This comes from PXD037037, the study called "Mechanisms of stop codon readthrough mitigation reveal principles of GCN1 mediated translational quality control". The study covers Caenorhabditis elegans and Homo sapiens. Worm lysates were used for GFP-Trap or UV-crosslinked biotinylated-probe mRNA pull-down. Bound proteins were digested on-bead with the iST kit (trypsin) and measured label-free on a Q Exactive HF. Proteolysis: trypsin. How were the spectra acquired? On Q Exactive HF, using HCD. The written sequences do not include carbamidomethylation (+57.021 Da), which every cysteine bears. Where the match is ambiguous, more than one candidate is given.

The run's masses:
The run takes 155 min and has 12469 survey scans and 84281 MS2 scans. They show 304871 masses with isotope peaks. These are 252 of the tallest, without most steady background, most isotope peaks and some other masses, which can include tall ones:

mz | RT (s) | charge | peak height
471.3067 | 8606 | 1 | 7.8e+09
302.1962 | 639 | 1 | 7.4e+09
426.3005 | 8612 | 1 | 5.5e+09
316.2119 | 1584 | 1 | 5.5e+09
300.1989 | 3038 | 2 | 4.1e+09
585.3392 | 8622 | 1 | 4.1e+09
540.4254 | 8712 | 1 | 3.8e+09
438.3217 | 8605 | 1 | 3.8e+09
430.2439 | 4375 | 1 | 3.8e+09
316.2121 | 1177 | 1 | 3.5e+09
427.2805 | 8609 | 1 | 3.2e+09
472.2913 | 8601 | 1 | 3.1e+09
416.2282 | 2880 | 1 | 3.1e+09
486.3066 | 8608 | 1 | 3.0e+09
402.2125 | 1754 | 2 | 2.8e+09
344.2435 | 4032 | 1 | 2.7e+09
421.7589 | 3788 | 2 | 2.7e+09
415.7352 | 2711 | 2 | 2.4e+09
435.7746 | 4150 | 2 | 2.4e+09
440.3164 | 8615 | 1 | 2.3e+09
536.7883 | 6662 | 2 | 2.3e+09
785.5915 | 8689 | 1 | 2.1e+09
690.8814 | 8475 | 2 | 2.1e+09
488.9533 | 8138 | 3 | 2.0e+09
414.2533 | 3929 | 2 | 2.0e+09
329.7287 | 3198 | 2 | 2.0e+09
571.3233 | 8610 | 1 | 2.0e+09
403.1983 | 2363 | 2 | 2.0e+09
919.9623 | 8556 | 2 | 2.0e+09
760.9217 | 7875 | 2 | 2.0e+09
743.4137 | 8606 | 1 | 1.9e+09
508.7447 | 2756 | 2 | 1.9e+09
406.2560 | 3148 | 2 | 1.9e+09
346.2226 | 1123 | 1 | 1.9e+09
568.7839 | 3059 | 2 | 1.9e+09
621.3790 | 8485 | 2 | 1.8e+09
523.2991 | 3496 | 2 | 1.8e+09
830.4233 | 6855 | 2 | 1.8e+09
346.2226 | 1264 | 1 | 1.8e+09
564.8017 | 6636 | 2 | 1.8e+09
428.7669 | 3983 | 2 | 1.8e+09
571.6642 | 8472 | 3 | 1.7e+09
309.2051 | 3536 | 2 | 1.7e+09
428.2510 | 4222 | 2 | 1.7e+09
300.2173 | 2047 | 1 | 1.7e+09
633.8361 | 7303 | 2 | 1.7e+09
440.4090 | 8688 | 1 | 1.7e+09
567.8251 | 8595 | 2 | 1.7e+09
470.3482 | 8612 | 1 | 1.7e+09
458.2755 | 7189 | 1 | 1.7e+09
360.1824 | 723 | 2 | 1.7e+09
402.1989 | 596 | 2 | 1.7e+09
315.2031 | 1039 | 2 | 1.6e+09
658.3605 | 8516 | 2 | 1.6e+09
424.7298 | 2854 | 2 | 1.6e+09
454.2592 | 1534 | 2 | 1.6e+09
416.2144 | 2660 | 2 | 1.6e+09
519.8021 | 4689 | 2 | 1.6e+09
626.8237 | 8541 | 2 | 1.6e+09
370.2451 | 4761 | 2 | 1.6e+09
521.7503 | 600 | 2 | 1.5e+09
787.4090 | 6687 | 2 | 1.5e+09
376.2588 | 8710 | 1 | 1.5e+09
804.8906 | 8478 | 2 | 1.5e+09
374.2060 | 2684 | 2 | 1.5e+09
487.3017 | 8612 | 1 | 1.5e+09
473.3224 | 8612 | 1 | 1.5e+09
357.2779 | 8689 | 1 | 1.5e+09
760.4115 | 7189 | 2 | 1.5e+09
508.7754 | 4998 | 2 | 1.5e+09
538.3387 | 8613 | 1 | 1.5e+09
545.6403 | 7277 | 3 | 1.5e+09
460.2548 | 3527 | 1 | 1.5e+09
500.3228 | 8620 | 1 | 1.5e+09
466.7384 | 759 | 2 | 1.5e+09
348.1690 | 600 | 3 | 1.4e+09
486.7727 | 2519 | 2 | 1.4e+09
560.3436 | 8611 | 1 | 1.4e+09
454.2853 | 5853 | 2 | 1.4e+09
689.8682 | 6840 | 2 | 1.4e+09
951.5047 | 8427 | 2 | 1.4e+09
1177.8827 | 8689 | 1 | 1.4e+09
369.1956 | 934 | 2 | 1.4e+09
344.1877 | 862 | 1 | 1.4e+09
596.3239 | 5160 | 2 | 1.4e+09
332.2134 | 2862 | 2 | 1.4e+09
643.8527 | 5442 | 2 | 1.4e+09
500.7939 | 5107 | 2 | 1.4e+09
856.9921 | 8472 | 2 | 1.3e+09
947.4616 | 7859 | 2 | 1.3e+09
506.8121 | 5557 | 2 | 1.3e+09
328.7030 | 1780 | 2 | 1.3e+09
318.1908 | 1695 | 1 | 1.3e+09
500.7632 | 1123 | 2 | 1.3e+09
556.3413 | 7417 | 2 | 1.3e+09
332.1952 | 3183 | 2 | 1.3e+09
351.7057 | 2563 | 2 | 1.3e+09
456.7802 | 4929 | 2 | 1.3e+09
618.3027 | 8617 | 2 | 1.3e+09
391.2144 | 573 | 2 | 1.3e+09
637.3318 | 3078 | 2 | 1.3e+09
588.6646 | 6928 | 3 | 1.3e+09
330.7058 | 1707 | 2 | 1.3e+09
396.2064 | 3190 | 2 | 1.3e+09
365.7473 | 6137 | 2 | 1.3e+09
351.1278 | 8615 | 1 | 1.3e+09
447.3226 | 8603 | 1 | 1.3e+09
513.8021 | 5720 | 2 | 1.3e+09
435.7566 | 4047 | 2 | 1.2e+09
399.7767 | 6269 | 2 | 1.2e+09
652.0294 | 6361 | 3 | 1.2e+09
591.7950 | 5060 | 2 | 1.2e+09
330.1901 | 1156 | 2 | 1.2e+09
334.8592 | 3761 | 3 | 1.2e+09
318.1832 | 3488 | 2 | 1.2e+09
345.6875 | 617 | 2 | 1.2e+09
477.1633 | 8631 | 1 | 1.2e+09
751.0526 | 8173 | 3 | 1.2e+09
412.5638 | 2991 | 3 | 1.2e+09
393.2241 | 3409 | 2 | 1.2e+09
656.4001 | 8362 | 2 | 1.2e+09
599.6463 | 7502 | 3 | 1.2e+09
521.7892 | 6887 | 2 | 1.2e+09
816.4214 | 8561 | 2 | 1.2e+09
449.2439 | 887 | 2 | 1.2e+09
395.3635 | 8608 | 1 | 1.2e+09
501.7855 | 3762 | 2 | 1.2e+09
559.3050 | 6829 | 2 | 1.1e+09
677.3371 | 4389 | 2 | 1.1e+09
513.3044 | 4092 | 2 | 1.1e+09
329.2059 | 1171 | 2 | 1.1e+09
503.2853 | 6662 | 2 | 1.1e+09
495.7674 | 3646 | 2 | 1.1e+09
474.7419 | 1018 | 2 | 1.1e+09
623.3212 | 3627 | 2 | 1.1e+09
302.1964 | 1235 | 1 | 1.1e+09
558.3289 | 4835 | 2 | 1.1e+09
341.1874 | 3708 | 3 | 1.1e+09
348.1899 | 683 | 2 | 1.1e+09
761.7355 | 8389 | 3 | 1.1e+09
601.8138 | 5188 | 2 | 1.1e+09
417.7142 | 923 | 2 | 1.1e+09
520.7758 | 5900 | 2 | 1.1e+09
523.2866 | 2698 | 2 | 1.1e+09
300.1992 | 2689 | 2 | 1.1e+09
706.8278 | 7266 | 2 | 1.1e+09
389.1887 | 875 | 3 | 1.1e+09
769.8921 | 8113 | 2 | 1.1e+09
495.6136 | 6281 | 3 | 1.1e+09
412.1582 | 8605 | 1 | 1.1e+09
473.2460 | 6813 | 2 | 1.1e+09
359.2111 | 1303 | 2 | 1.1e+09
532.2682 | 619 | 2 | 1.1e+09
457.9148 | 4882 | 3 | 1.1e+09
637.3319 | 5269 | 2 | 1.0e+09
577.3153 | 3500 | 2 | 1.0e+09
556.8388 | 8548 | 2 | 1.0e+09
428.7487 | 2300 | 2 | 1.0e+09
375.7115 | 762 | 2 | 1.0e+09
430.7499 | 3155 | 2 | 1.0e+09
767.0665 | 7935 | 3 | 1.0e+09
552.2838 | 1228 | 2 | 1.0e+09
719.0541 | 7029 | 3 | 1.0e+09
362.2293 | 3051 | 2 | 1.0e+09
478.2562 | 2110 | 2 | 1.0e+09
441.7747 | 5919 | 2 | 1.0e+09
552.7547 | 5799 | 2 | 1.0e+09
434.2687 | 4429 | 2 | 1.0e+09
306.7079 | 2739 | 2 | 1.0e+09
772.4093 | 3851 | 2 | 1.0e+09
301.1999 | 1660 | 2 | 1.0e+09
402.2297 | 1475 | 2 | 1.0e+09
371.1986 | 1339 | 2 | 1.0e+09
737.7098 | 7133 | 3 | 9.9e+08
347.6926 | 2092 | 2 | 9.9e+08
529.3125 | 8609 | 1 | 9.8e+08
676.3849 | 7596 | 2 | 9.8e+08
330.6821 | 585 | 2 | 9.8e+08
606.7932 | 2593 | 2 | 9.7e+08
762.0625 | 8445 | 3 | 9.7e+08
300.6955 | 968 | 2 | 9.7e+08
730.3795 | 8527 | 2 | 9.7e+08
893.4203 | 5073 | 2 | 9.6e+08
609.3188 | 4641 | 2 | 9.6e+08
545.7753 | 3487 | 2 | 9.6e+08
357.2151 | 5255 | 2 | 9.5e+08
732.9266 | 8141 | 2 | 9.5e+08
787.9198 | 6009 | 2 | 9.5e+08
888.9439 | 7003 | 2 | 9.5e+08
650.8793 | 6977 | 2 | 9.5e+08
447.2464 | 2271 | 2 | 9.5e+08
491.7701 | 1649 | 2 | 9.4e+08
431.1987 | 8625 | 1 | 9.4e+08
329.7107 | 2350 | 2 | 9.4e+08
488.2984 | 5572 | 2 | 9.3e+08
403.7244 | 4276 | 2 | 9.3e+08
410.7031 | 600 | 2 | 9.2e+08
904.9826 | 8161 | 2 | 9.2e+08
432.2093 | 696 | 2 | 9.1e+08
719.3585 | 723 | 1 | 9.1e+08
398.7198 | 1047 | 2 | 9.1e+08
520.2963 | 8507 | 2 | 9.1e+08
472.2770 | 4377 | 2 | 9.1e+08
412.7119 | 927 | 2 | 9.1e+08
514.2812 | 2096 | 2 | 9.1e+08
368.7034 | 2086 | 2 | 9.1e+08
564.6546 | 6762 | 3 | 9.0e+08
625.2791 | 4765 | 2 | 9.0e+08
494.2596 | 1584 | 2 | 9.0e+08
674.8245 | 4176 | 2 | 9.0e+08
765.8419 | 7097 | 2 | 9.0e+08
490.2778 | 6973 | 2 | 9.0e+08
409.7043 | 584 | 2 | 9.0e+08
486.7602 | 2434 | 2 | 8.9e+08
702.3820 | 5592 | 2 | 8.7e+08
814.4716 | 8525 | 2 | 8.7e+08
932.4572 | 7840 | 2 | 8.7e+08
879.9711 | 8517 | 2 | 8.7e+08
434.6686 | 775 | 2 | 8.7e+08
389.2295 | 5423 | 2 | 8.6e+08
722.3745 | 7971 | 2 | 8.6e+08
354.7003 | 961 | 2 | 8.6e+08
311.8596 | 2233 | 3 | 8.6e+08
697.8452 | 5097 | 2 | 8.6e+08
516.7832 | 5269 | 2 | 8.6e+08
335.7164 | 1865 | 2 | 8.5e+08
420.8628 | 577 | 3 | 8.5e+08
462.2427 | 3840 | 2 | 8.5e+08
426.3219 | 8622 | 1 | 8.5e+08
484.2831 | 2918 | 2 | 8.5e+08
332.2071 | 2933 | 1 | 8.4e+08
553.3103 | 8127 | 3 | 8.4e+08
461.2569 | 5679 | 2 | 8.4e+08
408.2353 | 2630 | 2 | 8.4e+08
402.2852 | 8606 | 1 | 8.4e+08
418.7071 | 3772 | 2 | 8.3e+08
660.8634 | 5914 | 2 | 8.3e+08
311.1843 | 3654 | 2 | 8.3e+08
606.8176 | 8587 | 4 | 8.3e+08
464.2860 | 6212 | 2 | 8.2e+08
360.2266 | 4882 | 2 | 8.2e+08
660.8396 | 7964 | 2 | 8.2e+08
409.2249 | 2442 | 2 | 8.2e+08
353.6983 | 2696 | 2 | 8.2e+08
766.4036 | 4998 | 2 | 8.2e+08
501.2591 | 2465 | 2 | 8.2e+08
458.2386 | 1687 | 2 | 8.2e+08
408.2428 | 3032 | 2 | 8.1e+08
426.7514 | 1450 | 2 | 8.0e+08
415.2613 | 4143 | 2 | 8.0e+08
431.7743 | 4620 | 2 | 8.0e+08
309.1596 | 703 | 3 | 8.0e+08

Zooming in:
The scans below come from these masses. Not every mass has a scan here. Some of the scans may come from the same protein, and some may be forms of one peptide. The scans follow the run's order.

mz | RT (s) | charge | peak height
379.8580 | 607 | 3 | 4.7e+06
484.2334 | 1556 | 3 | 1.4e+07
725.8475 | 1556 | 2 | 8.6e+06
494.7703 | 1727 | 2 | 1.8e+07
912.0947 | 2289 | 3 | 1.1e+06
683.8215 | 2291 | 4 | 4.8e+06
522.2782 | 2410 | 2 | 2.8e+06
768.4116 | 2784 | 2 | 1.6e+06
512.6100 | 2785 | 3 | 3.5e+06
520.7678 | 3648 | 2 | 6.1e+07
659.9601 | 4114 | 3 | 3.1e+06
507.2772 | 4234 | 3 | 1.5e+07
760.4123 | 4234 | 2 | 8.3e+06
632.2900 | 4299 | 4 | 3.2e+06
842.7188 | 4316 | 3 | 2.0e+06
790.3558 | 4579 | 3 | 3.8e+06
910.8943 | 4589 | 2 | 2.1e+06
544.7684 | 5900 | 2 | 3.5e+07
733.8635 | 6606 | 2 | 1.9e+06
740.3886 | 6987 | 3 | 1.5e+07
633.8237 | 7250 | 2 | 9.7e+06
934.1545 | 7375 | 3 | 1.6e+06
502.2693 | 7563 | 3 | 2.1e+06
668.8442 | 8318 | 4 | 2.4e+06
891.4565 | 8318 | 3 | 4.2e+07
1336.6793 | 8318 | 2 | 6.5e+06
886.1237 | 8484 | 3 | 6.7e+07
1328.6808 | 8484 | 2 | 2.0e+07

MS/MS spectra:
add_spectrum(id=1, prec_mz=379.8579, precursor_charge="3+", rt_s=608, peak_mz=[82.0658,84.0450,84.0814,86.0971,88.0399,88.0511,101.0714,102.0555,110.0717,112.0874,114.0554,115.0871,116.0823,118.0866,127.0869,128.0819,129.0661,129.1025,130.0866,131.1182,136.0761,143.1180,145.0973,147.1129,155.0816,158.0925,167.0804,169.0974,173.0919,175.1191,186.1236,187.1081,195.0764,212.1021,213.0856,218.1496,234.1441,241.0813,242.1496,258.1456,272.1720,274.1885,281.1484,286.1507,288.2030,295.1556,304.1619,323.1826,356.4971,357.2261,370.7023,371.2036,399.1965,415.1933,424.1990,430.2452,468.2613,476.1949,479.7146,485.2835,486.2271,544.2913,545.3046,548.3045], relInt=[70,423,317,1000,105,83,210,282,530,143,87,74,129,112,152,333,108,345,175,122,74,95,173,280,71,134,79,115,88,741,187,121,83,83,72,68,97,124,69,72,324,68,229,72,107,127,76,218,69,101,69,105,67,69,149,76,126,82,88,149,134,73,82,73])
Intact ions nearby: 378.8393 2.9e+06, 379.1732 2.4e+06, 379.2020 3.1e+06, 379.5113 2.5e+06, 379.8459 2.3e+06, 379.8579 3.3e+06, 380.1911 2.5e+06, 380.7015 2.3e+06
Marked peaks: imm Q-NH3 at 84.0450; imm L/I at 86.0971; imm Q at 101.0714; imm H at 110.0717; imm R-NH3 at 112.0874; y1-NH3 at 158.0925; y1 at 175.1191; y2 at 274.1885; y3-CH4SO at 357.2261; b5 at 476.1949; y4-CH4SO at 485.2835
Potential peptides:
1. SGHHGIQM[+15.9949]VR (prob. 0.90)
From: Calcium-transporting ATPase (sca-1, Q9XU13)

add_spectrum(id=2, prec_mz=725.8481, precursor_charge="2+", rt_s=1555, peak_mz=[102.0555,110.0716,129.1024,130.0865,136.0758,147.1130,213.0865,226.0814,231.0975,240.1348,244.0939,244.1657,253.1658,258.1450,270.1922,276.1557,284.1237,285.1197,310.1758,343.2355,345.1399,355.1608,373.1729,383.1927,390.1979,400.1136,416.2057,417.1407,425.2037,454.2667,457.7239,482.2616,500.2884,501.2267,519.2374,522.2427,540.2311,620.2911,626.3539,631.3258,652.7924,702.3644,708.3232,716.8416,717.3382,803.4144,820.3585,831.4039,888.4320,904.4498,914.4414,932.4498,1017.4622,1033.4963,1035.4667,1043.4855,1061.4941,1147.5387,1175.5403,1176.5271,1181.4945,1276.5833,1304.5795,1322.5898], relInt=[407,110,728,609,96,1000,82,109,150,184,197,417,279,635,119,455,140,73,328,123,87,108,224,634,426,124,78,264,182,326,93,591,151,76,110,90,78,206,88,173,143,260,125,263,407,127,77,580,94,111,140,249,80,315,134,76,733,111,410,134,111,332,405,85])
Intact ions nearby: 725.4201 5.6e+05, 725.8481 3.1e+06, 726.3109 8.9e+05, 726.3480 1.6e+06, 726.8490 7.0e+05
Marked peaks: imm E at 102.0555; y1-H2O at 129.1024; y1-NH3 at 130.0865; y1 at 147.1130; int TE-H2O at 213.0865; int EN-H2O at 226.0814; int TE at 231.0975; int EN at 244.0939; b2-NH3 at 253.1658; y2-H2O at 258.1450; b2 at 270.1922; y2 at 276.1557; int TEN at 345.1399; y3-NH3 at 373.1729; y3 at 390.1979; b7^2 at 416.2057; b8-H2O^2 at 457.7239; b4 at 500.2884; y4-H2O at 501.2267; y4 at 519.2374; b9-H2O^2 at 522.2427; y5 at 620.2911; b5 at 631.3258; b11^2 at 652.7924; b6 at 702.3644; p-H2O^2 at 716.8416; p-NH3^2 at 717.3382; a7 at 803.4144; y7 at 820.3585; b7 at 831.4039; b8-H2O at 914.4414; b8 at 932.4498; a9 at 1033.4963; b9-H2O at 1043.4855; b9 at 1061.4941; a10 at 1147.5387; b10 at 1175.5403; y10 at 1181.4945; a11 at 1276.5833; b11 at 1304.5795
Potential peptides:
1. IRTEMAETENEK (prob. 0.99)
From: Calcium-transporting ATPase (sca-1, Q9XU13)

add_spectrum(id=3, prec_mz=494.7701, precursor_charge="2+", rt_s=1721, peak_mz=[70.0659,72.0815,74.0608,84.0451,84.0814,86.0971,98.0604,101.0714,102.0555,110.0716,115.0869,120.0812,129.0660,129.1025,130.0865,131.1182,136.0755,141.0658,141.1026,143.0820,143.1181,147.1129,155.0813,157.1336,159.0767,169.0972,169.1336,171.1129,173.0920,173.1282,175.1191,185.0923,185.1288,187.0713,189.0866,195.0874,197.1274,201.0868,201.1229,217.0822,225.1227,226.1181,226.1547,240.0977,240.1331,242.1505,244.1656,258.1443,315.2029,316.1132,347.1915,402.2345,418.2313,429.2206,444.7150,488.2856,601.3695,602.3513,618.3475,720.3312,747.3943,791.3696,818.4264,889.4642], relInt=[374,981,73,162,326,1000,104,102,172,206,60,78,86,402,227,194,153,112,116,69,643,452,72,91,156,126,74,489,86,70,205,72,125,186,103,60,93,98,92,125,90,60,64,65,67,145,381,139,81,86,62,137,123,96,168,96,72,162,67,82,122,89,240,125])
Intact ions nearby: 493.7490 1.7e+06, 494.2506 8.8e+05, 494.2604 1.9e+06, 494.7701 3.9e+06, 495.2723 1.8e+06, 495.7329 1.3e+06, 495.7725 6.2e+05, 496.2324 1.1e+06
Marked peaks: imm V at 72.0815; imm T at 74.0608; imm E-H2O at 84.0451; imm K-NH3 at 84.0814; imm L/I at 86.0971; imm Q at 101.0714; imm E at 102.0555; y1-H2O at 129.1025; y1-NH3 at 130.0865; y1 at 147.1129; b2-NH3 at 225.1227; b2 at 242.1505; y2-H2O at 258.1443; y3 at 347.1915; y4 at 418.2313; y8-H2O^2 at 429.2206; y6 at 618.3475; y7 at 747.3943
Potential peptides:
1. LQETVAAEK (prob. 0.98)
From: U3 small nucleolar ribonucleoprotein protein MPP10 (CELE_Y75B8A.7, Q9XW58)

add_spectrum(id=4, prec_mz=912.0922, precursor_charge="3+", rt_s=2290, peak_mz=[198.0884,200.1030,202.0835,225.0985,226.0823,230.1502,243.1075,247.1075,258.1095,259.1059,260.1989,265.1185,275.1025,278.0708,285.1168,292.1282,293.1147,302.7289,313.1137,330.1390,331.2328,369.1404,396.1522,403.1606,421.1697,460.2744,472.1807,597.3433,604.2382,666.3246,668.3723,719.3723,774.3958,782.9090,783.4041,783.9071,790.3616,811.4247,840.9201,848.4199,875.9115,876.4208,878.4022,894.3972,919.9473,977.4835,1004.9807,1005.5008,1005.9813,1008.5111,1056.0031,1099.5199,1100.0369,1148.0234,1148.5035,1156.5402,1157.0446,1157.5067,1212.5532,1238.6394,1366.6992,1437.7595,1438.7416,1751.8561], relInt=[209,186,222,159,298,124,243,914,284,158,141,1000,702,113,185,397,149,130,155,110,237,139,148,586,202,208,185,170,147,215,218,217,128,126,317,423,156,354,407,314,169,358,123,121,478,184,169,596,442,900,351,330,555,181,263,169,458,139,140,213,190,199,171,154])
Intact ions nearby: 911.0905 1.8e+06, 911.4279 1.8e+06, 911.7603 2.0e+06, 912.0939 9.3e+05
Marked peaks: int GAA at 200.1030; int NS at 202.0835; int TK at 230.1502; int QN at 243.1075; int GNS at 259.1059; y2 at 260.1989; a2 at 265.1185; b2-H2O at 275.1025; int YQ at 292.1282; b2 at 293.1147; int QNS at 330.1390; y3 at 331.2328; b3-H2O at 403.1606; b3 at 421.1697; y4 at 460.2744; y5 at 597.3433; b5-H2O at 604.2382; y6 at 668.3723; y14^2 at 719.3723; y16-H2O^2 at 774.3958; y16^2 at 783.4041; y16^2 M+1 at 783.9071; y17^2 at 840.9201; y18^2 at 876.4208; y19^2 at 919.9473; y22^2 at 1056.0031; y23^2 at 1099.5199; y24-NH3^2 at 1148.0234; y24^2 at 1156.5402; y24^2 M+1 at 1157.0446; y11 at 1238.6394; y13 at 1366.6992; y14 at 1437.7595; y18 at 1751.8561
Potential peptides:
1. EYQNSTGNSADGAAGATKPN[+0.9840]EAHEAIK isolated at M+2 (prob. 0.90)
From: U3 small nucleolar ribonucleoprotein protein MPP10 (CELE_Y75B8A.7, Q9XW58)

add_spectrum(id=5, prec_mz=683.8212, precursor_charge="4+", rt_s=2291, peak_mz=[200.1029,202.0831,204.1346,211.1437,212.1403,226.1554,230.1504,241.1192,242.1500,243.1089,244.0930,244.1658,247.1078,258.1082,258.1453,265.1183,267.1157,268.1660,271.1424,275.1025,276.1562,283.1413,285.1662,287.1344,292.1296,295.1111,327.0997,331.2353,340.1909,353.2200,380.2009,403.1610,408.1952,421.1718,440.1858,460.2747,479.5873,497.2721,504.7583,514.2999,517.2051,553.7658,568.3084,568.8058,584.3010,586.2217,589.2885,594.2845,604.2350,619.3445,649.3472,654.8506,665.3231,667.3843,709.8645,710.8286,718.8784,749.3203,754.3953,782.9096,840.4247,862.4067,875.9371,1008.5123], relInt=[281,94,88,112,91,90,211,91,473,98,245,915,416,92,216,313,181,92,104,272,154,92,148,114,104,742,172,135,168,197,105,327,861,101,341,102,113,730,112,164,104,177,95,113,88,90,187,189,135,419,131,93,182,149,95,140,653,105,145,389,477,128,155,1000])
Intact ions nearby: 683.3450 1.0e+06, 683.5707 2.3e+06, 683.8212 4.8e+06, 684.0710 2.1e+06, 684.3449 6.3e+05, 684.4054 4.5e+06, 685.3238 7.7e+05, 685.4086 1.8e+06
Marked peaks: int GAA at 200.1029; int ADG at 244.0930; a2 at 265.1183; int AAGA at 271.1424; b2-H2O at 275.1025; y3 at 331.2353; b3-H2O at 403.1610; b3 at 421.1718; y4 at 460.2747; y14^3 at 479.5873; y9^2 at 504.7583; b4-H2O at 517.2051; y10^2 at 568.8058; y18^3 at 584.3010; b5-H2O at 604.2350; y12^2 at 654.8506; y14-H2O^2 at 709.8645; y14^2 at 718.8784; y15^2 at 754.3953; y16^2 at 782.9096; y17^2 at 840.4247; y18^2 at 875.9371; y9 at 1008.5123
Potential peptides:
1. EYQNSTGNSADGAAGATKPNEAHEAIK isolated at M+1 (prob. 0.90)
From: U3 small nucleolar ribonucleoprotein protein MPP10 (CELE_Y75B8A.7, Q9XW58)

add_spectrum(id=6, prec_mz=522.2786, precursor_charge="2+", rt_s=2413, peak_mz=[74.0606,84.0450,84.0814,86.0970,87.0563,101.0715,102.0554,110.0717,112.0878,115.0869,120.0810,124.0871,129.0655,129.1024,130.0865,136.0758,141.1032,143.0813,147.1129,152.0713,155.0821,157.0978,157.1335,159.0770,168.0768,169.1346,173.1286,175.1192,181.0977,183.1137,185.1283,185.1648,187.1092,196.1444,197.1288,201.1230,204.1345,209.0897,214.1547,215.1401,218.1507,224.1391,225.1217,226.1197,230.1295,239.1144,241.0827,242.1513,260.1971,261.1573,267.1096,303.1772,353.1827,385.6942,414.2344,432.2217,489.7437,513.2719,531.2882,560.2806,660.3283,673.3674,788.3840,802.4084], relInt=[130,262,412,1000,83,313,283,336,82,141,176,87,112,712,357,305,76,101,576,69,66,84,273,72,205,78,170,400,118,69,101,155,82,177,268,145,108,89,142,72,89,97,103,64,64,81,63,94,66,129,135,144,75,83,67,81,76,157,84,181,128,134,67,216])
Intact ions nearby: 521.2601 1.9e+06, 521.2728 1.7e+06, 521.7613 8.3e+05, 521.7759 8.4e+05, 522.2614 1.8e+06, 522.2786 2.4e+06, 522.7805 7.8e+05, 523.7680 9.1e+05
Marked peaks: imm E-H2O at 84.0450; imm L/I at 86.0970; a1 at 101.0715; imm E at 102.0554; imm R-NH3 at 112.0878; y1 at 175.1192; a2 at 214.1547; b2-H2O at 224.1391; b2-NH3 at 225.1217; b2 at 242.1513; y2 at 303.1772; b3-H2O at 353.1827; y3 at 432.2217; p-H2O^2 at 513.2719; y4 at 560.2806; y5 at 673.3674; y6 at 802.4084
Potential peptides:
1. QLEIQEQR (prob. 0.99)
From: Transcriptional repressor NF-X1 homolog (nfx-1, Q18034)

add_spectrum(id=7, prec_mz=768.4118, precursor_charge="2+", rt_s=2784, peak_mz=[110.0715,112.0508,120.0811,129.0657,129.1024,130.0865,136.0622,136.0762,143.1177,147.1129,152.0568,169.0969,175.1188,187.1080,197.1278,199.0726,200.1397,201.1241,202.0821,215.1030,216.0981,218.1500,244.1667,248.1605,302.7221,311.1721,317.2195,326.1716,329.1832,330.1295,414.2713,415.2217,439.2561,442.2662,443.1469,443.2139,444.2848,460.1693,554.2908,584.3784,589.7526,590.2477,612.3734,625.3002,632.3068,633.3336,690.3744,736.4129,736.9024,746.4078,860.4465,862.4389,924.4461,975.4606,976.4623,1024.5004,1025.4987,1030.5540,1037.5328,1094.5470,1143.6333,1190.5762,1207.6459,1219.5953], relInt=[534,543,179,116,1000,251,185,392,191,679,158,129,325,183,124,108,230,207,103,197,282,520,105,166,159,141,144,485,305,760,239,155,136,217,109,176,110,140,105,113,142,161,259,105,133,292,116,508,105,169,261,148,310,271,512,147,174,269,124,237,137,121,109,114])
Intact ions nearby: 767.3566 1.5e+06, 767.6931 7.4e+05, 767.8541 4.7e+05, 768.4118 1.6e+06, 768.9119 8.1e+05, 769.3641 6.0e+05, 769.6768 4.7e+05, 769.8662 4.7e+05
Marked peaks: y1-H2O at 129.1024; y1-NH3 at 130.0865; y1 at 147.1129; b2 at 200.1397; y2-NH3 at 201.1241; int GSG at 202.0821; y2 at 218.1500; b3-H2O at 311.1721; y3 at 317.2195; b3 at 329.1832; a4 at 414.2713; b4 at 442.2662; a6 at 584.3784; b6 at 612.3734; y8 at 690.3744; p-CH4SO^2 at 736.4129; y10-CH4SO at 860.4465; y10 at 924.4461; y12-CH4SO at 1030.5540; y11 at 1037.5328; y12 at 1094.5470; y13-CH4SO at 1143.6333; y13 at 1207.6459; b13 at 1219.5953
Potential peptides:
1. KAEIGISM[+15.9949]GSGTAVAK (prob. 0.99)
From: Calcium-transporting ATPase (sca-1, Q9XU13)

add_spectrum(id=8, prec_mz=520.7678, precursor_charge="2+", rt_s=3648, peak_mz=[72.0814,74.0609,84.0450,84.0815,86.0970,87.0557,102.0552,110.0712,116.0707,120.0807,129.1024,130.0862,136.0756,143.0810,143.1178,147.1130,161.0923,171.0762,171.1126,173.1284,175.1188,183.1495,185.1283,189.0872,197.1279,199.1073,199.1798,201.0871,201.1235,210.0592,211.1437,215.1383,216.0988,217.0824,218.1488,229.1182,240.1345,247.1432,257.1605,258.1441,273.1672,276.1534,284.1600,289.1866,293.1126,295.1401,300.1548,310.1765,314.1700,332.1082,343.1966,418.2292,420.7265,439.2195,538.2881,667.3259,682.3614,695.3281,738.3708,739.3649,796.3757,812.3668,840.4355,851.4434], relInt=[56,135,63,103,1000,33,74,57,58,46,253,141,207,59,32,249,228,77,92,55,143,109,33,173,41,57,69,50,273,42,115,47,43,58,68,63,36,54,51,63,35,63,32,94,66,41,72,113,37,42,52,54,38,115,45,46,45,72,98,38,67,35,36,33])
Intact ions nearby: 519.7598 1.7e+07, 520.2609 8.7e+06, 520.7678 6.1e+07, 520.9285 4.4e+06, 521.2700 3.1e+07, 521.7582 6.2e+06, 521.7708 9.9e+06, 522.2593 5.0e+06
Marked peaks: imm V at 72.0814; a1 at 74.0609; imm E-H2O at 84.0450; imm K-NH3 at 84.0815; imm L/I at 86.0970; imm E at 102.0552; y1-H2O at 129.1024; y1-NH3 at 130.0862; imm Y at 136.0756; y1 at 147.1130; a2 at 161.0923; b2-H2O at 171.0762; int SL-CO at 173.1284; int LA at 185.1283; b2 at 189.0872; int AE at 201.0871; int SL at 201.1235; int EV at 229.1182; y2-H2O at 258.1441; y2 at 276.1534; b3-H2O at 284.1600; int YE at 293.1126; int AEV at 300.1548; int LAE at 314.1700; y3 at 439.2195; y4 at 538.2881; y5 at 667.3259; y6 at 738.3708; y7 at 851.4434
Potential peptides:
1. TSLAEVYEK isolated at M+1 (prob. 0.90)
From: U3 small nucleolar ribonucleoprotein protein MPP10 (CELE_Y75B8A.7, Q9XW58)

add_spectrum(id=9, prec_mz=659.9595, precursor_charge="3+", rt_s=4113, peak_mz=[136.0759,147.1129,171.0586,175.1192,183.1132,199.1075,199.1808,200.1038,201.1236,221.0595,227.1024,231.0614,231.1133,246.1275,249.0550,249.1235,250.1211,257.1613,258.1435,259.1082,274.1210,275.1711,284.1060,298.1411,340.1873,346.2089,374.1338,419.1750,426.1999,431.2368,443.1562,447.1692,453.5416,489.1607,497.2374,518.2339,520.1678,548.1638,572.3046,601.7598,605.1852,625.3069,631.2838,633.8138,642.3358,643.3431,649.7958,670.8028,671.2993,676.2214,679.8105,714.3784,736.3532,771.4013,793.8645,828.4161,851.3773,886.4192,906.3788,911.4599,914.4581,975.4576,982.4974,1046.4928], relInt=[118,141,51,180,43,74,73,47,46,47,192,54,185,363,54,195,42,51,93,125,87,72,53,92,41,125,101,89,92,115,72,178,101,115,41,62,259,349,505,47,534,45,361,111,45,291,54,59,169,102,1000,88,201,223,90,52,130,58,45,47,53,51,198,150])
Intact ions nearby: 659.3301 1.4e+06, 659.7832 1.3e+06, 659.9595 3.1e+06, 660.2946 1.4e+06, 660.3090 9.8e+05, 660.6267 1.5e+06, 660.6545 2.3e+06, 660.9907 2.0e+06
Marked peaks: y1 at 175.1192; y3^2 at 246.1275; a2 at 249.1235; b2-H2O at 259.1082; b3-H2O at 374.1338; b4-H2O at 489.1607; y8^2 at 518.2339; y10^2 at 631.2838; y11-H2O^2 at 670.8028; y11-NH3^2 at 671.2993; y11^2 at 679.8105; y12^2 at 736.3532; y13^2 at 793.8645; y14^2 at 851.3773
Potential peptides:
1. EFDDLPPEQ[+0.9840]QSEACRR (prob. 0.50)
2. EFDDLPPEQQ[+0.9840]SEACRR (prob. 0.45)
The doubt is over which residue is modified.
From: Calcium-transporting ATPase (sca-1, Q9XU13)

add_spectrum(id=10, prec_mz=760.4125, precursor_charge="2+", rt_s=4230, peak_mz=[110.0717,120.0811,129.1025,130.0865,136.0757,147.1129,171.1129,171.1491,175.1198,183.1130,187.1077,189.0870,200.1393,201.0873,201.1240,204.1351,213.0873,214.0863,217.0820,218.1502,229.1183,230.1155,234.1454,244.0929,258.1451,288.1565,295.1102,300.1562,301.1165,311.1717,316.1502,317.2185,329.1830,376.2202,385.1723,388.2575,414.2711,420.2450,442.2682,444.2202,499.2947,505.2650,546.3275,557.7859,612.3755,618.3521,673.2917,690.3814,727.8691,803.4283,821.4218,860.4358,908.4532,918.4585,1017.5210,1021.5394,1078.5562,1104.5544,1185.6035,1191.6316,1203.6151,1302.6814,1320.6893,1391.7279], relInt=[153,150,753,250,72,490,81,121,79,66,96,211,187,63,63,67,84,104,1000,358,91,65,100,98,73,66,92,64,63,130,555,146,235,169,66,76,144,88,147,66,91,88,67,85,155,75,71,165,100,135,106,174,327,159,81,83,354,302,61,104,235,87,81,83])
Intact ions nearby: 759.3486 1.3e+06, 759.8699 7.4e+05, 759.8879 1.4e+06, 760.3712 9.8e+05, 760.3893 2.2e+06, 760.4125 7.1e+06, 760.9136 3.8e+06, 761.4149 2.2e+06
Against scan 7, the neutral mass is about 16.00 Da lighter. Recurring here: scan 7's b2, b3, b4, b6, y1, y2, y3 and y8. Shifted by that mass: that scan's b13 to 1203.6151, y10 to 908.4532, y11 to 1021.5394, y12 to 1078.5562, y13 to 1191.6316.
Marked peaks: y1-H2O at 129.1025; y1-NH3 at 130.0865; y1 at 147.1129; int IG at 171.1129; b2-NH3 at 183.1130; b2 at 200.1393; int AE at 201.0873; y2-NH3 at 201.1240; y2 at 218.1502; int GTA at 230.1155; int GIS at 258.1451; int EIG at 300.1562; b3-H2O at 311.1717; y3 at 317.2185; b3 at 329.1830; y4 at 388.2575; a4 at 414.2711; b4 at 442.2682; b5 at 499.2947; y6 at 546.3275; b12-H2O^2 at 557.7859; b6 at 612.3755; y8 at 690.3814; y9 at 821.4218; y10 at 908.4532; y11 at 1021.5394; y12 at 1078.5562; b13-H2O at 1185.6035; y13 at 1191.6316; b13 at 1203.6151; b14 at 1302.6814; y14 at 1320.6893; y15 at 1391.7279
Potential peptides:
1. KAEIGISMGSGTAVAK (prob. 0.98)
From: Calcium-transporting ATPase (sca-1, Q9XU13)
Looks chimeric with: SEVVSVDGQLETQK/2 at m/z 759.89, with b2 at 217.0820; b3 at 316.1502; y3 at 376.2202; y4 at 505.2650; y5 at 618.3521; y7 at 803.4283; y8 at 918.4585; y9 at 1017.5210; y10 at 1104.5544

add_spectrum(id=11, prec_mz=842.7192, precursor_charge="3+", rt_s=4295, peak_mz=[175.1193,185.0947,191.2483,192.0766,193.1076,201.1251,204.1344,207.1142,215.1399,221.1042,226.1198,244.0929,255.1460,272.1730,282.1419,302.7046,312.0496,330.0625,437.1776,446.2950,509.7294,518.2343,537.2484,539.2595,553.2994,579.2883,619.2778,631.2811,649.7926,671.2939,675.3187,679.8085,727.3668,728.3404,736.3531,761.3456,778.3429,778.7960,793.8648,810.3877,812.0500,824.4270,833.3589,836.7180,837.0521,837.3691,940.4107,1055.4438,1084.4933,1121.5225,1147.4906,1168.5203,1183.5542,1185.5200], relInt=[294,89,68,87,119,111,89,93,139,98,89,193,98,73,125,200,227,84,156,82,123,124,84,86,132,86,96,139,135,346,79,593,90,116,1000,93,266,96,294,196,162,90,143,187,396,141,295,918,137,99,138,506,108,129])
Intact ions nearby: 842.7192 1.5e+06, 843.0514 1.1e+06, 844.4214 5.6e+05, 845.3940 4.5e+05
Marked peaks: y1 at 175.1193; a2 at 207.1142; y8-NH3^2 at 509.7294; y8^2 at 518.2343; y10^2 at 631.2811; y11-NH3^2 at 671.2939; y11^2 at 679.8085; y12^2 at 736.3531; y6-NH3 at 761.3456; y13^2 at 793.8648; p-H2O^3 at 836.7180; p-H2O^3 M+1 at 837.0521; b8 at 940.4107; b9 at 1055.4438; y9-NH3 at 1147.4906; b10 at 1168.5203
Potential peptides:
1. AYTGREFDDLPPEQ[+0.9840]QSEACRR (prob. 0.20)
2. AYTGREFDDLPPEQQ[+0.9840]SEACRR (prob. 0.20)
3. none of these (prob. 0.60)
The doubt is over which residue is modified.
From: Calcium-transporting ATPase (sca-1, Q9XU13), if the peptide is right

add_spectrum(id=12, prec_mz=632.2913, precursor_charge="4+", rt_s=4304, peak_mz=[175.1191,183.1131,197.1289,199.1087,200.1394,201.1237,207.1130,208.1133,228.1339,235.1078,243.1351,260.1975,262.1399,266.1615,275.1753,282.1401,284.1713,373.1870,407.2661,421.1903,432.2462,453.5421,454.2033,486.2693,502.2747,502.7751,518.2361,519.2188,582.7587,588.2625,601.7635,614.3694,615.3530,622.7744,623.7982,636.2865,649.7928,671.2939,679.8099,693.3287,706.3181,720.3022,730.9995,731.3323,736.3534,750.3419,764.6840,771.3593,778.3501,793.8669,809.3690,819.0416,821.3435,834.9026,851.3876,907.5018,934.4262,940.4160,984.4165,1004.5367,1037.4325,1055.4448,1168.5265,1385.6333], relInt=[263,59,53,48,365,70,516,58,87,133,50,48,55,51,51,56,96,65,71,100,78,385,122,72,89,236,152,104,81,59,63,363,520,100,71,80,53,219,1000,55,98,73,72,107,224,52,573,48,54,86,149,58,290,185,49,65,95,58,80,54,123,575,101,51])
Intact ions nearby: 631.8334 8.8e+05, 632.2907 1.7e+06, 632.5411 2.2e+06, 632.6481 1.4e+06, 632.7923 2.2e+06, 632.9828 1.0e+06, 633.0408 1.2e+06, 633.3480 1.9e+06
Marked peaks: y1 at 175.1191; a2 at 207.1130; b2 at 235.1078; y10^3 at 421.1903; y11^3 at 453.5421; y7^2 at 454.2033; y8^2 at 518.2361; b9-H2O^2 at 519.2188; y9^2 at 582.7587; y10-NH3^2 at 622.7744; y11-NH3^2 at 671.2939; y11^2 at 679.8099; y18^3 at 730.9995; y18^3 M+1 at 731.3323; y12^2 at 736.3534; y19^3 at 764.6840; y13^2 at 793.8669; y20^3 at 819.0416; y14^2 at 851.3876; b8 at 940.4160; b9-H2O at 1037.4325; b9 at 1055.4448; b10 at 1168.5265
Potential peptides:
1. AYTGREFDDLPPEQQ[+0.9840]SEACRR (prob. 0.80)
2. AYTGREFDDLPPEQ[+0.9840]QSEACRR (prob. 0.10)
The doubt is over which residue is modified.
From: Calcium-transporting ATPase (sca-1, Q9XU13)

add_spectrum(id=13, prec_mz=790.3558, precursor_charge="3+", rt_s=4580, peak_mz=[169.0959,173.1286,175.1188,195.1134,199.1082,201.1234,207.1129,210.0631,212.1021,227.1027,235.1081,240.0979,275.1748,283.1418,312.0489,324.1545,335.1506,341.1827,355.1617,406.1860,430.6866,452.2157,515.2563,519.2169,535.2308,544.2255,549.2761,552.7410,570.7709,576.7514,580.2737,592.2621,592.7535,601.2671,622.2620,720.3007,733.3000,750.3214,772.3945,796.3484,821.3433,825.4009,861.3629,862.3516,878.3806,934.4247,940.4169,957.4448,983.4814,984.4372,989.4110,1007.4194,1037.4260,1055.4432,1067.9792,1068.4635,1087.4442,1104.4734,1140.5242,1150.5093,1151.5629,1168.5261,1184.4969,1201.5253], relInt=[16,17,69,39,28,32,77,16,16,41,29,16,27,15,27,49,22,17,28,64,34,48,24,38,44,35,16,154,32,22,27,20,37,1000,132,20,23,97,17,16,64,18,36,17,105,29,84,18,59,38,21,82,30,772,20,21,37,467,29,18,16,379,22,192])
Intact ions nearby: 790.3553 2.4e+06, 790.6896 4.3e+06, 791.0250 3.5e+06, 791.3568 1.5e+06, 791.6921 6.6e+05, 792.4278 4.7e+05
Marked peaks: y1 at 175.1188; int PP at 195.1134; int PE-CO at 199.1082; a2 at 207.1129; int PE at 227.1027; b2 at 235.1081; int PPE at 324.1545; y2 at 335.1506; int PEQ at 355.1617; y3 at 406.1860; y7-H2O^2 at 430.6866; int PPEQ at 452.2157; b9-H2O^2 at 519.2169; y4 at 535.2308; y9-NH3^2 at 544.2255; b5 at 549.2761; y9^2 at 552.7410; int PPEQQ at 580.2737; y10-H2O^2 at 592.2621; y10-NH3^2 at 592.7535; y10^2 at 601.2671; y5 at 622.2620; y6-NH3 at 733.3000; y6 at 750.3214; y7 at 878.3806; b8 at 940.4169; y8-H2O at 989.4110; y8 at 1007.4194; b9-H2O at 1037.4260; b9 at 1055.4432; y18^2 at 1067.9792; y9-NH3 at 1087.4442; y9 at 1104.4734; b10-H2O at 1150.5093; b10 at 1168.5261; y10-NH3 at 1184.4969; y10 at 1201.5253
Potential peptides:
1. AYTGREFDDLPPEQQSEACR (prob. 0.99)
From: Calcium-transporting ATPase (sca-1, Q9XU13)

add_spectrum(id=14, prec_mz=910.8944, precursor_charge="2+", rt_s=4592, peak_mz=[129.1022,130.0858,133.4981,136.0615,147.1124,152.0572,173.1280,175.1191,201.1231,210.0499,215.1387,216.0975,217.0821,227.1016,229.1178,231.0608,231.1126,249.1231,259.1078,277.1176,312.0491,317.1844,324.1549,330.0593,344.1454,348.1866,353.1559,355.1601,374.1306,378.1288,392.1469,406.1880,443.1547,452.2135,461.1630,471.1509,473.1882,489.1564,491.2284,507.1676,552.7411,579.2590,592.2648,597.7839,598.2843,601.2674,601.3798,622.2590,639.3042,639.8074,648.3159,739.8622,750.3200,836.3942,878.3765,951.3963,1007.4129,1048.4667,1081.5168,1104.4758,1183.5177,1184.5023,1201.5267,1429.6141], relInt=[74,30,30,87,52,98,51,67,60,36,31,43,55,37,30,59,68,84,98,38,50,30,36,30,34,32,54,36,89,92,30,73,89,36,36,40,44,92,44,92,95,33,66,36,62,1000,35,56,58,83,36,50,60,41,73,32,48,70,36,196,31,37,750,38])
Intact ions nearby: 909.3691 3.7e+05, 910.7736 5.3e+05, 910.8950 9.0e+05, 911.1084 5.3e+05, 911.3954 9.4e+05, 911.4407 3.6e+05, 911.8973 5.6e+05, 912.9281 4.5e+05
Compared with scan 13, the neutral mass is about 548.27 Da lighter. The peaks in common include scan 13's y5, y6, y7, y8, y9, y9^2, y10 and y10^2. Shifted by that mass: that scan's b8 to 392.1469 (b3 here), b9 to 507.1676 (b4 here).
Marked peaks: y1 at 175.1191; int DL-CO at 201.1231; int SE at 217.0821; int PE at 227.1016; int DL at 229.1178; int DD at 231.0608; a2 at 249.1231; b2-H2O at 259.1078; b2 at 277.1176; int PPE at 324.1549; int DDL at 344.1454; int PEQ at 355.1601; b3-H2O at 374.1306; int FDD at 378.1288; b3 at 392.1469; y3 at 406.1880; int PPEQ at 452.2135; b4-H2O at 489.1564; b4 at 507.1676; y9^2 at 552.7411; y10-H2O^2 at 592.2648; y10^2 at 601.2674; y5 at 622.2590; y6 at 750.3200; y7 at 878.3765; y8 at 1007.4129; y9 at 1104.4758; y10-H2O at 1183.5177; y10-NH3 at 1184.5023; y10 at 1201.5267
Potential peptides:
1. EFDDLPPEQQSEACR (prob. 0.99)
From: Calcium-transporting ATPase (sca-1, Q9XU13)
Looks chimeric with: TNHIGHTGYVNTVTVSPDGSLCASGGK/3 at m/z 910.44, with y1 at 147.1124; b2 at 216.0975; y4 at 348.1866; b3 at 353.1559; y6 at 579.2590; y9 at 836.3942; y11 at 1048.4667

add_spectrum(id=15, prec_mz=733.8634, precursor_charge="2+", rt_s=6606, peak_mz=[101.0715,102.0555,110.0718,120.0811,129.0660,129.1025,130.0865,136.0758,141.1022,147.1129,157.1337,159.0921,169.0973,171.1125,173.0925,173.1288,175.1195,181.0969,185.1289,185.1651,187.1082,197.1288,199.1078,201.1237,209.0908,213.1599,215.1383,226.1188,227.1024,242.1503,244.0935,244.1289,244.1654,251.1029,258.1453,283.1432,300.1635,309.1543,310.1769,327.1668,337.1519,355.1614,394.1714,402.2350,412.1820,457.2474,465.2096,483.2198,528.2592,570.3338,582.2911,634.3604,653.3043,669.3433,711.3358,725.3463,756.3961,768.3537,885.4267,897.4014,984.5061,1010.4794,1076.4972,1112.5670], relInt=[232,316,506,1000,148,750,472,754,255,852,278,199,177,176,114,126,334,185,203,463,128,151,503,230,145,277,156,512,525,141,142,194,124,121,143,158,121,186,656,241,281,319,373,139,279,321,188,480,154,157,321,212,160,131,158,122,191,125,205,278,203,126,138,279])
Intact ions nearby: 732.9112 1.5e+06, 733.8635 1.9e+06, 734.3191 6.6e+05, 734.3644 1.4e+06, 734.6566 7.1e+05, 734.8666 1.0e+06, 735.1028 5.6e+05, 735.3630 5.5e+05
Marked peaks: imm E at 102.0555; imm F at 120.0811; y1-H2O at 129.1025; y1-NH3 at 130.0865; imm Y at 136.0758; y1 at 147.1129; y2 at 310.1769; y3 at 457.2474; y4 at 570.3338; b6 at 711.3358; p-NH3^2 at 725.3463; y6 at 756.3961; b8 at 897.4014; b9 at 1010.4794
Potential peptides:
1. TFESFVAN[+0.9840]LFYK (prob. 0.35)
2. none of these (prob. 0.65)
From: DUF3453 domain-containing protein (symk-1, O16929), if the peptide is right

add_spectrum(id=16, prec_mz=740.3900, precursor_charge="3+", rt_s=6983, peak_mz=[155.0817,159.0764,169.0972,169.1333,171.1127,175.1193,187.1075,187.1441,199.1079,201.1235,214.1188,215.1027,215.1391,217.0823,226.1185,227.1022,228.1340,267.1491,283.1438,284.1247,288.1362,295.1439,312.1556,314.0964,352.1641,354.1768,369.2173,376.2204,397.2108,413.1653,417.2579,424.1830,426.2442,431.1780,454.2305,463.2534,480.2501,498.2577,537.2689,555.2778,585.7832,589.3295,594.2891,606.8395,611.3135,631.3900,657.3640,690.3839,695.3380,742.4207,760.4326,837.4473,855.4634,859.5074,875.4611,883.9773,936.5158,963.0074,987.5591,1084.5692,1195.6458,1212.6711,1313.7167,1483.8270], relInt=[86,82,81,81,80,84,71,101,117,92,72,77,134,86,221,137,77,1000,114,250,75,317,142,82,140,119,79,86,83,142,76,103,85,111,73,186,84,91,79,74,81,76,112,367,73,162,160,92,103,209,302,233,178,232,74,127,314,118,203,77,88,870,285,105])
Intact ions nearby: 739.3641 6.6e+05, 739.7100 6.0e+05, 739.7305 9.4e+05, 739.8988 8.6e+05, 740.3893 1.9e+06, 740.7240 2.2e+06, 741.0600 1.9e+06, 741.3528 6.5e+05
Marked peaks: int GP at 155.0817; int GT at 159.0764; int GL at 171.1127; int LT-CO at 187.1441; int TP at 199.1079; int LT at 215.1391; int PQ at 226.1185; int PE at 227.1022; int QV at 228.1340; a2 at 267.1491; int GPE at 284.1247; b2 at 295.1439; b3 at 352.1641; int PQQ at 354.1768; int PEGL at 397.2108; y3 at 417.2579; int PEGLT at 498.2577; y10^2 at 606.8395; y5 at 631.3900; y11^2 at 657.3640; y13^2 at 742.4207; y6 at 760.4326; y15^2 at 855.4634; y7 at 859.5074; y16-NH3^2 at 875.4611; y16^2 at 883.9773; y18^2 at 963.0074; y8 at 987.5591; y10-NH3 at 1195.6458; y10 at 1212.6711; y11 at 1313.7167; y13 at 1483.8270
Potential peptides:
1. FFGTGPEGLTPQQVETLRNK (prob. 0.99)
From: Calcium-transporting ATPase (sca-1, Q9XU13)

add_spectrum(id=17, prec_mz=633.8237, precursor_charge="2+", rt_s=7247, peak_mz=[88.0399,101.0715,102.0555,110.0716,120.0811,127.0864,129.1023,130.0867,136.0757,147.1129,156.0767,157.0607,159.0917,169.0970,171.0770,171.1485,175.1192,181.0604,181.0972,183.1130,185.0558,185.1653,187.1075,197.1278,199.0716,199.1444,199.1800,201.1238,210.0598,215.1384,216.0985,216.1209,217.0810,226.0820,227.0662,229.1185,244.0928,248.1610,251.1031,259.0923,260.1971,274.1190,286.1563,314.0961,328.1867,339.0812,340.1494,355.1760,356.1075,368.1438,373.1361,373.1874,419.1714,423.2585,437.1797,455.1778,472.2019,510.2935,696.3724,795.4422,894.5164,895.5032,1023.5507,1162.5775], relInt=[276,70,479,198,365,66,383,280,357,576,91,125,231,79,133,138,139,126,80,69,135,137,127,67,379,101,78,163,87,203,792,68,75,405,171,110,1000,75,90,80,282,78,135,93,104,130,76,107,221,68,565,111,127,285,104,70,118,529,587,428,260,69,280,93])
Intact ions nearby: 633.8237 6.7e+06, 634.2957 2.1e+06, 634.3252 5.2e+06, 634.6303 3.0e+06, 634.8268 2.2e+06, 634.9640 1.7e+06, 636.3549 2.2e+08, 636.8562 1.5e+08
Marked peaks: imm E at 102.0555; y1-H2O at 129.1023; y1-NH3 at 130.0867; imm Y at 136.0757; y1 at 147.1129; imm W at 159.0917; int VV-CO at 171.1485; int VV at 199.1444; int EV-CO at 201.1238; a2 at 216.0985; b2-H2O at 226.0820; b2-NH3 at 227.0662; int EV at 229.1185; b2 at 244.0928; int SY at 251.1031; int EE at 259.0923; y2 at 260.1971; int WS at 274.1190; int VW at 286.1563; int EVV at 328.1867; int VWS-H2O at 355.1760; b3-NH3 at 356.1075; b3 at 373.1361; int VWS at 373.1874; int WSY-H2O at 419.1714; y3 at 423.2585; int WSY at 437.1797; b4-NH3 at 455.1778; b4 at 472.2019; y4 at 510.2935; y5 at 696.3724; y6 at 795.4422; y7 at 894.5164; y8 at 1023.5507
Potential peptides:
1. NEEVVWSYLK (prob. 0.99)
From: U3 small nucleolar ribonucleoprotein protein MPP10 (CELE_Y75B8A.7, Q9XW58)

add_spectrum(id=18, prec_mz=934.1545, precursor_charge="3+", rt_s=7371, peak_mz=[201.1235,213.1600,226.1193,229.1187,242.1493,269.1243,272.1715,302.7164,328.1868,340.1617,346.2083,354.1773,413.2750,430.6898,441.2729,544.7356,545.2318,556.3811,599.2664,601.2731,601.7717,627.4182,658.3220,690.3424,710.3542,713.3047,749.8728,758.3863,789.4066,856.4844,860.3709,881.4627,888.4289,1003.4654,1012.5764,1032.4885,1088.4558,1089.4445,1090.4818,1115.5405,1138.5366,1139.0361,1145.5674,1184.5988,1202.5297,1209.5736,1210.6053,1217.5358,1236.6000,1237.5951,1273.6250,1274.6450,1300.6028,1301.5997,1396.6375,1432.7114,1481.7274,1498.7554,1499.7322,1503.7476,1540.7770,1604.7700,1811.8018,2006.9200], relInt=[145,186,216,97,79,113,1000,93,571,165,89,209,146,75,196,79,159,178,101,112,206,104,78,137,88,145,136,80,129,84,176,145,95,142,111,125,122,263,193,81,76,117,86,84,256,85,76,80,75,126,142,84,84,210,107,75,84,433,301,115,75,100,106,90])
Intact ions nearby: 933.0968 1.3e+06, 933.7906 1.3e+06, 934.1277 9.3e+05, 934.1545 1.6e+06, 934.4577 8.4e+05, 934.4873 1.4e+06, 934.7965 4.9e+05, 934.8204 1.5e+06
Marked peaks: b2 at 213.1600; b3 at 328.1868; a4 at 413.2750; b4 at 441.2729; y5 at 556.3811; y6 at 627.4182; y8 at 856.4844; y10 at 1012.5764; y22-NH3^2 at 1115.5405; y14 at 1432.7114; b14-NH3 at 1498.7554; y15 at 1503.7476
Potential peptides:
1. IVDILQSQGEITAM[+15.9949]TGDGVNDAPALKK (prob. 0.90)
From: Calcium-transporting ATPase (sca-1, Q9XU13)

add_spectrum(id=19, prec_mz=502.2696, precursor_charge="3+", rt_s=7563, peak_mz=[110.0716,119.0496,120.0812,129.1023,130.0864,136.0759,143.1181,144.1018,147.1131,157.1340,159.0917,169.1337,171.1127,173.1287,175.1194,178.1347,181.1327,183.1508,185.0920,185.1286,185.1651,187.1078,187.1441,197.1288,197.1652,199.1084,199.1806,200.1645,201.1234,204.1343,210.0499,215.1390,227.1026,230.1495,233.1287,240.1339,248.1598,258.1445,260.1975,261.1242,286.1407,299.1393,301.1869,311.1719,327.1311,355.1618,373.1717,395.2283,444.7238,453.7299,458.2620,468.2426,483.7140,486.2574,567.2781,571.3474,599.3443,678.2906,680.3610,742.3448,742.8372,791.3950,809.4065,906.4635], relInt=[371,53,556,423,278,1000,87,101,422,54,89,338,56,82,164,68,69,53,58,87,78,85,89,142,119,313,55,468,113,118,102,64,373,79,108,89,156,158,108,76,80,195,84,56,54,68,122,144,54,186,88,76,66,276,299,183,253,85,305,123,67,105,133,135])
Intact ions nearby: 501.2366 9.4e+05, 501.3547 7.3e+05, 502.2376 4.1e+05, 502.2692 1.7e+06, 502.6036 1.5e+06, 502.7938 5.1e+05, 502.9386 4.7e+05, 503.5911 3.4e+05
Marked peaks: imm F at 120.0812; y1-H2O at 129.1023; y1-NH3 at 130.0864; y1 at 147.1131; a2 at 230.1495; b2-H2O at 240.1339; y2 at 248.1598; b2 at 258.1445; int IGD at 286.1407; b3-H2O at 355.1618; b3 at 373.1717; y3 at 395.2283; y8-H2O^2 at 444.7238; y8^2 at 453.7299; a4 at 458.2620; b4-H2O at 468.2426; b4 at 486.2574; y5 at 567.2781; a5 at 571.3474; b5 at 599.3443; y6 at 680.3610; y7-H2O at 791.3950; y7 at 809.4065; y8 at 906.4635
Potential peptides:
1. KEDLIPEIGDFTK (prob. 0.99)
From: U3 small nucleolar ribonucleoprotein protein MPP10 (CELE_Y75B8A.7, Q9XW58)

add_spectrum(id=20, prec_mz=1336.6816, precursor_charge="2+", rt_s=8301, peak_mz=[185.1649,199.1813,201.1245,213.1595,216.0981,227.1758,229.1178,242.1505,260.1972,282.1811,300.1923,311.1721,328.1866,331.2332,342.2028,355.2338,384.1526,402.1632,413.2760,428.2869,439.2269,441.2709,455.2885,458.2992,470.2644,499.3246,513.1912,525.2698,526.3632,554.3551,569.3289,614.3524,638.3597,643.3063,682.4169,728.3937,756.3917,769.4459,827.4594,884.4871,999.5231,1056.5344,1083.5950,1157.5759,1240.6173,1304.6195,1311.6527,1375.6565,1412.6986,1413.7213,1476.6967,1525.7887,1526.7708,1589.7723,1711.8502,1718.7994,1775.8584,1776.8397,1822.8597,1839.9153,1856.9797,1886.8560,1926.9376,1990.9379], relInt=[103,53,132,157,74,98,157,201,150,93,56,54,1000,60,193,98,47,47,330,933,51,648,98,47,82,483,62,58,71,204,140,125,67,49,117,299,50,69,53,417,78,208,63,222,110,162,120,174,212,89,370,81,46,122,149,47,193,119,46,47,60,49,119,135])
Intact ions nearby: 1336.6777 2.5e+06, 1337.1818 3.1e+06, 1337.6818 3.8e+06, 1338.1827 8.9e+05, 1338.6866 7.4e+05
Against scan 18, the neutral mass is about 128.09 Da lighter. Recurring here: that scan's b2, b3 and b4. Moved by the same mass: that scan's y5 to 428.2869 (y4 here), y6 to 499.3246 (y5 here), y8 to 728.3937 (y7 here), y10 to 884.4871 (y9 here), y14 to 1304.6195 (y13 here).
Marked peaks: a2 at 185.1649; int IL-CO at 199.1813; int DI-CO at 201.1245; b2 at 213.1595; int QS at 216.0981; int IL at 227.1758; int DI at 229.1178; int LQ at 242.1505; y2 at 260.1972; int PAL at 282.1811; a3 at 300.1923; b3 at 328.1866; y3 at 331.2332; int DIL at 342.2028; int ILQ at 355.2338; int SQGE at 402.1632; a4 at 413.2760; y4 at 428.2869; b4 at 441.2709; int DILQ at 470.2644; y5 at 499.3246; a5 at 526.3632; b5 at 554.3551; y6 at 614.3524; b6 at 682.4169; y7 at 728.3937; b7 at 769.4459; y8 at 827.4594; y9 at 884.4871; y10 at 999.5231; y11 at 1056.5344; y12 at 1157.5759; y13-CH4SO at 1240.6173; y13 at 1304.6195; y14-CH4SO at 1311.6527; y14 at 1375.6565; y15-CH4SO at 1412.6986; y15 at 1476.6967; y16-CH4SO at 1525.7887; y16 at 1589.7723; y18-CH4SO at 1711.8502; y18 at 1775.8584; y19-CH4SO at 1839.9153; y19-NH3 at 1886.8560; b19-H2O at 1926.9376; y20 at 1990.9379
Potential peptides:
1. IVDILQSQGEITAM[+15.9949]TGDGVNDAPALK (prob. 0.99)
From: Calcium-transporting ATPase (sca-1, Q9XU13)

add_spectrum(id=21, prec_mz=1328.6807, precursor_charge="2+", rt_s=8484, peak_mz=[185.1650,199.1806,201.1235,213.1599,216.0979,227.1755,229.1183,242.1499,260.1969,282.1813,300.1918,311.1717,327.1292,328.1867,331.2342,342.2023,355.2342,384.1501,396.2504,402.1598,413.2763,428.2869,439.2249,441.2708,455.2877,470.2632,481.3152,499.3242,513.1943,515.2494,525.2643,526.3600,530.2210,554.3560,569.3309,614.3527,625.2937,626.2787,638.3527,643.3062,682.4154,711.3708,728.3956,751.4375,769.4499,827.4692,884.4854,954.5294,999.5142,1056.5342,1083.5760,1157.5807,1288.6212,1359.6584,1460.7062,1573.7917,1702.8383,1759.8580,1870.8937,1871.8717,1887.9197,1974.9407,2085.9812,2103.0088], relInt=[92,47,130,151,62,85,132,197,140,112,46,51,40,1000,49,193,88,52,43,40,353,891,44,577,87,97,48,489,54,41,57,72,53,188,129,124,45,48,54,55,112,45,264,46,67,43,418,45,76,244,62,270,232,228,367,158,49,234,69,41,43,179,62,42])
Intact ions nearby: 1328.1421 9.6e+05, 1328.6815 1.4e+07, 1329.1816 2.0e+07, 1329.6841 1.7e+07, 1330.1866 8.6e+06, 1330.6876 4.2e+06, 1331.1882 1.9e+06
Relative to scan 20, the neutral mass is about 16.00 Da lighter. Recurring here: scan 20's y5, y6, y7, y8, y9, y10, y11 and y12. Shifted by that mass: that scan's y13 to 1288.6212, y14 to 1359.6584, y15 to 1460.7062, y16 to 1573.7917, y18 to 1759.8580.
Marked peaks: a2 at 185.1650; int IL-CO at 199.1806; int DI-CO at 201.1235; b2 at 213.1599; int QS at 216.0979; int IL at 227.1755; int DI at 229.1183; int LQ at 242.1499; y2 at 260.1969; int PAL at 282.1813; a3 at 300.1918; b3 at 328.1867; y3 at 331.2342; int DIL at 342.2023; int ILQ at 355.2342; int SQGE at 402.1598; a4 at 413.2763; y4 at 428.2869; b4 at 441.2708; int DILQ at 470.2632; y5 at 499.3242; a5 at 526.3600; b5 at 554.3560; y6 at 614.3527; b6 at 682.4154; y7-NH3 at 711.3708; y7 at 728.3956; b7-H2O at 751.4375; b7 at 769.4499; y8 at 827.4692; y9 at 884.4854; b9 at 954.5294; y10 at 999.5142; y11 at 1056.5342; b10 at 1083.5760; y12 at 1157.5807; y13 at 1288.6212; y14 at 1359.6584; y15 at 1460.7062; y16 at 1573.7917; y17 at 1702.8383; y18 at 1759.8580; y19-NH3 at 1870.8937; y19 at 1887.9197; y20 at 1974.9407; y21-NH3 at 2085.9812; y21 at 2103.0088
Potential peptides:
1. IVDILQSQGEITAMTGDGVNDAPALK (prob. 0.99)
From: Calcium-transporting ATPase (sca-1, Q9XU13)

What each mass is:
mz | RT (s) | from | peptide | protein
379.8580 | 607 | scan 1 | SGHHGIQM[+15.9949]VR | sca-1
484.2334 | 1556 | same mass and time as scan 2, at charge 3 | IRTEMAETENEK | sca-1
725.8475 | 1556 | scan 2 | IRTEMAETENEK | sca-1
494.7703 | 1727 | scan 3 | LQETVAAEK | U3 small nucleolar ribonucleoprotein protein MPP10 (Q9XW58)
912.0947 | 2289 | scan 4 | EYQNSTGNSADGAAGATKPN[+0.9840]EAHEAIK isolated at M+2 | U3 small nucleolar ribonucleoprotein protein MPP10 (Q9XW58)
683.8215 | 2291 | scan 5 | EYQNSTGNSADGAAGATKPNEAHEAIK isolated at M+1 | U3 small nucleolar ribonucleoprotein protein MPP10 (Q9XW58)
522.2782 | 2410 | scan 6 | QLEIQEQR | nfx-1
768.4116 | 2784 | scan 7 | KAEIGISM[+15.9949]GSGTAVAK | sca-1
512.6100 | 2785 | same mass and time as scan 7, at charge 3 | KAEIGISM[+15.9949]GSGTAVAK | sca-1
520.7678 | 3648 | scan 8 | TSLAEVYEK isolated at M+1 | U3 small nucleolar ribonucleoprotein protein MPP10 (Q9XW58)
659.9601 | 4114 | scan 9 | EFDDLPPEQ[+0.9840]QSEACRR (site uncertain) | sca-1
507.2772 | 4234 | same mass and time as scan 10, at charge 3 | KAEIGISMGSGTAVAK | sca-1
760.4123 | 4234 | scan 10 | KAEIGISMGSGTAVAK | sca-1
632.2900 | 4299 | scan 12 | AYTGREFDDLPPEQQ[+0.9840]SEACRR (site uncertain) | sca-1
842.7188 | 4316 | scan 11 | AYTGREFDDLPPEQ[+0.9840]QSEACRR (only a guess) | sca-1, if the peptide is right
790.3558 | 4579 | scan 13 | AYTGREFDDLPPEQQSEACR | sca-1
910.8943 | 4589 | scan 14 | EFDDLPPEQQSEACR | sca-1
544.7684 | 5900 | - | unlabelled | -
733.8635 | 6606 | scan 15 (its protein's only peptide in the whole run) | TFESFVAN[+0.9840]LFYK (only a guess) | symk-1, if the peptide is right (rests on one peptide)
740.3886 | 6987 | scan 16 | FFGTGPEGLTPQQVETLRNK | sca-1
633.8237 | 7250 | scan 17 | NEEVVWSYLK | U3 small nucleolar ribonucleoprotein protein MPP10 (Q9XW58)
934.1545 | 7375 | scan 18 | IVDILQSQGEITAM[+15.9949]TGDGVNDAPALKK | sca-1
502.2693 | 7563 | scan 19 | KEDLIPEIGDFTK | U3 small nucleolar ribonucleoprotein protein MPP10 (Q9XW58)
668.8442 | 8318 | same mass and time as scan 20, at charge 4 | IVDILQSQGEITAM[+15.9949]TGDGVNDAPALK | sca-1
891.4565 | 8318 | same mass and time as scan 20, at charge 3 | IVDILQSQGEITAM[+15.9949]TGDGVNDAPALK | sca-1
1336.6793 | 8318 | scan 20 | IVDILQSQGEITAM[+15.9949]TGDGVNDAPALK | sca-1
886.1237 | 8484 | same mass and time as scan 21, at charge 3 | IVDILQSQGEITAMTGDGVNDAPALK | sca-1
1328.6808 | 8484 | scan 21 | IVDILQSQGEITAMTGDGVNDAPALK | sca-1

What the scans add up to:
- Scans 1, 2, 7, 9, 10, 12, 13, 14, 16, 18, 20 and 21: 10 peptides of Calcium-transporting ATPase (sca-1, Q9XU13). These scans cover residues 15-34, 134-143, 237-248, 653-673 and 688-729 of its 1004 residues. Scan 11 may belong here too.
- Scans 3, 4, 5, 8, 17 and 19: 5 peptides of U3 small nucleolar ribonucleoprotein protein MPP10 (CELE_Y75B8A.7, Q9XW58). These scans cover residues 8-20, 61-70, 443-478 and 613-621 of its 648 residues.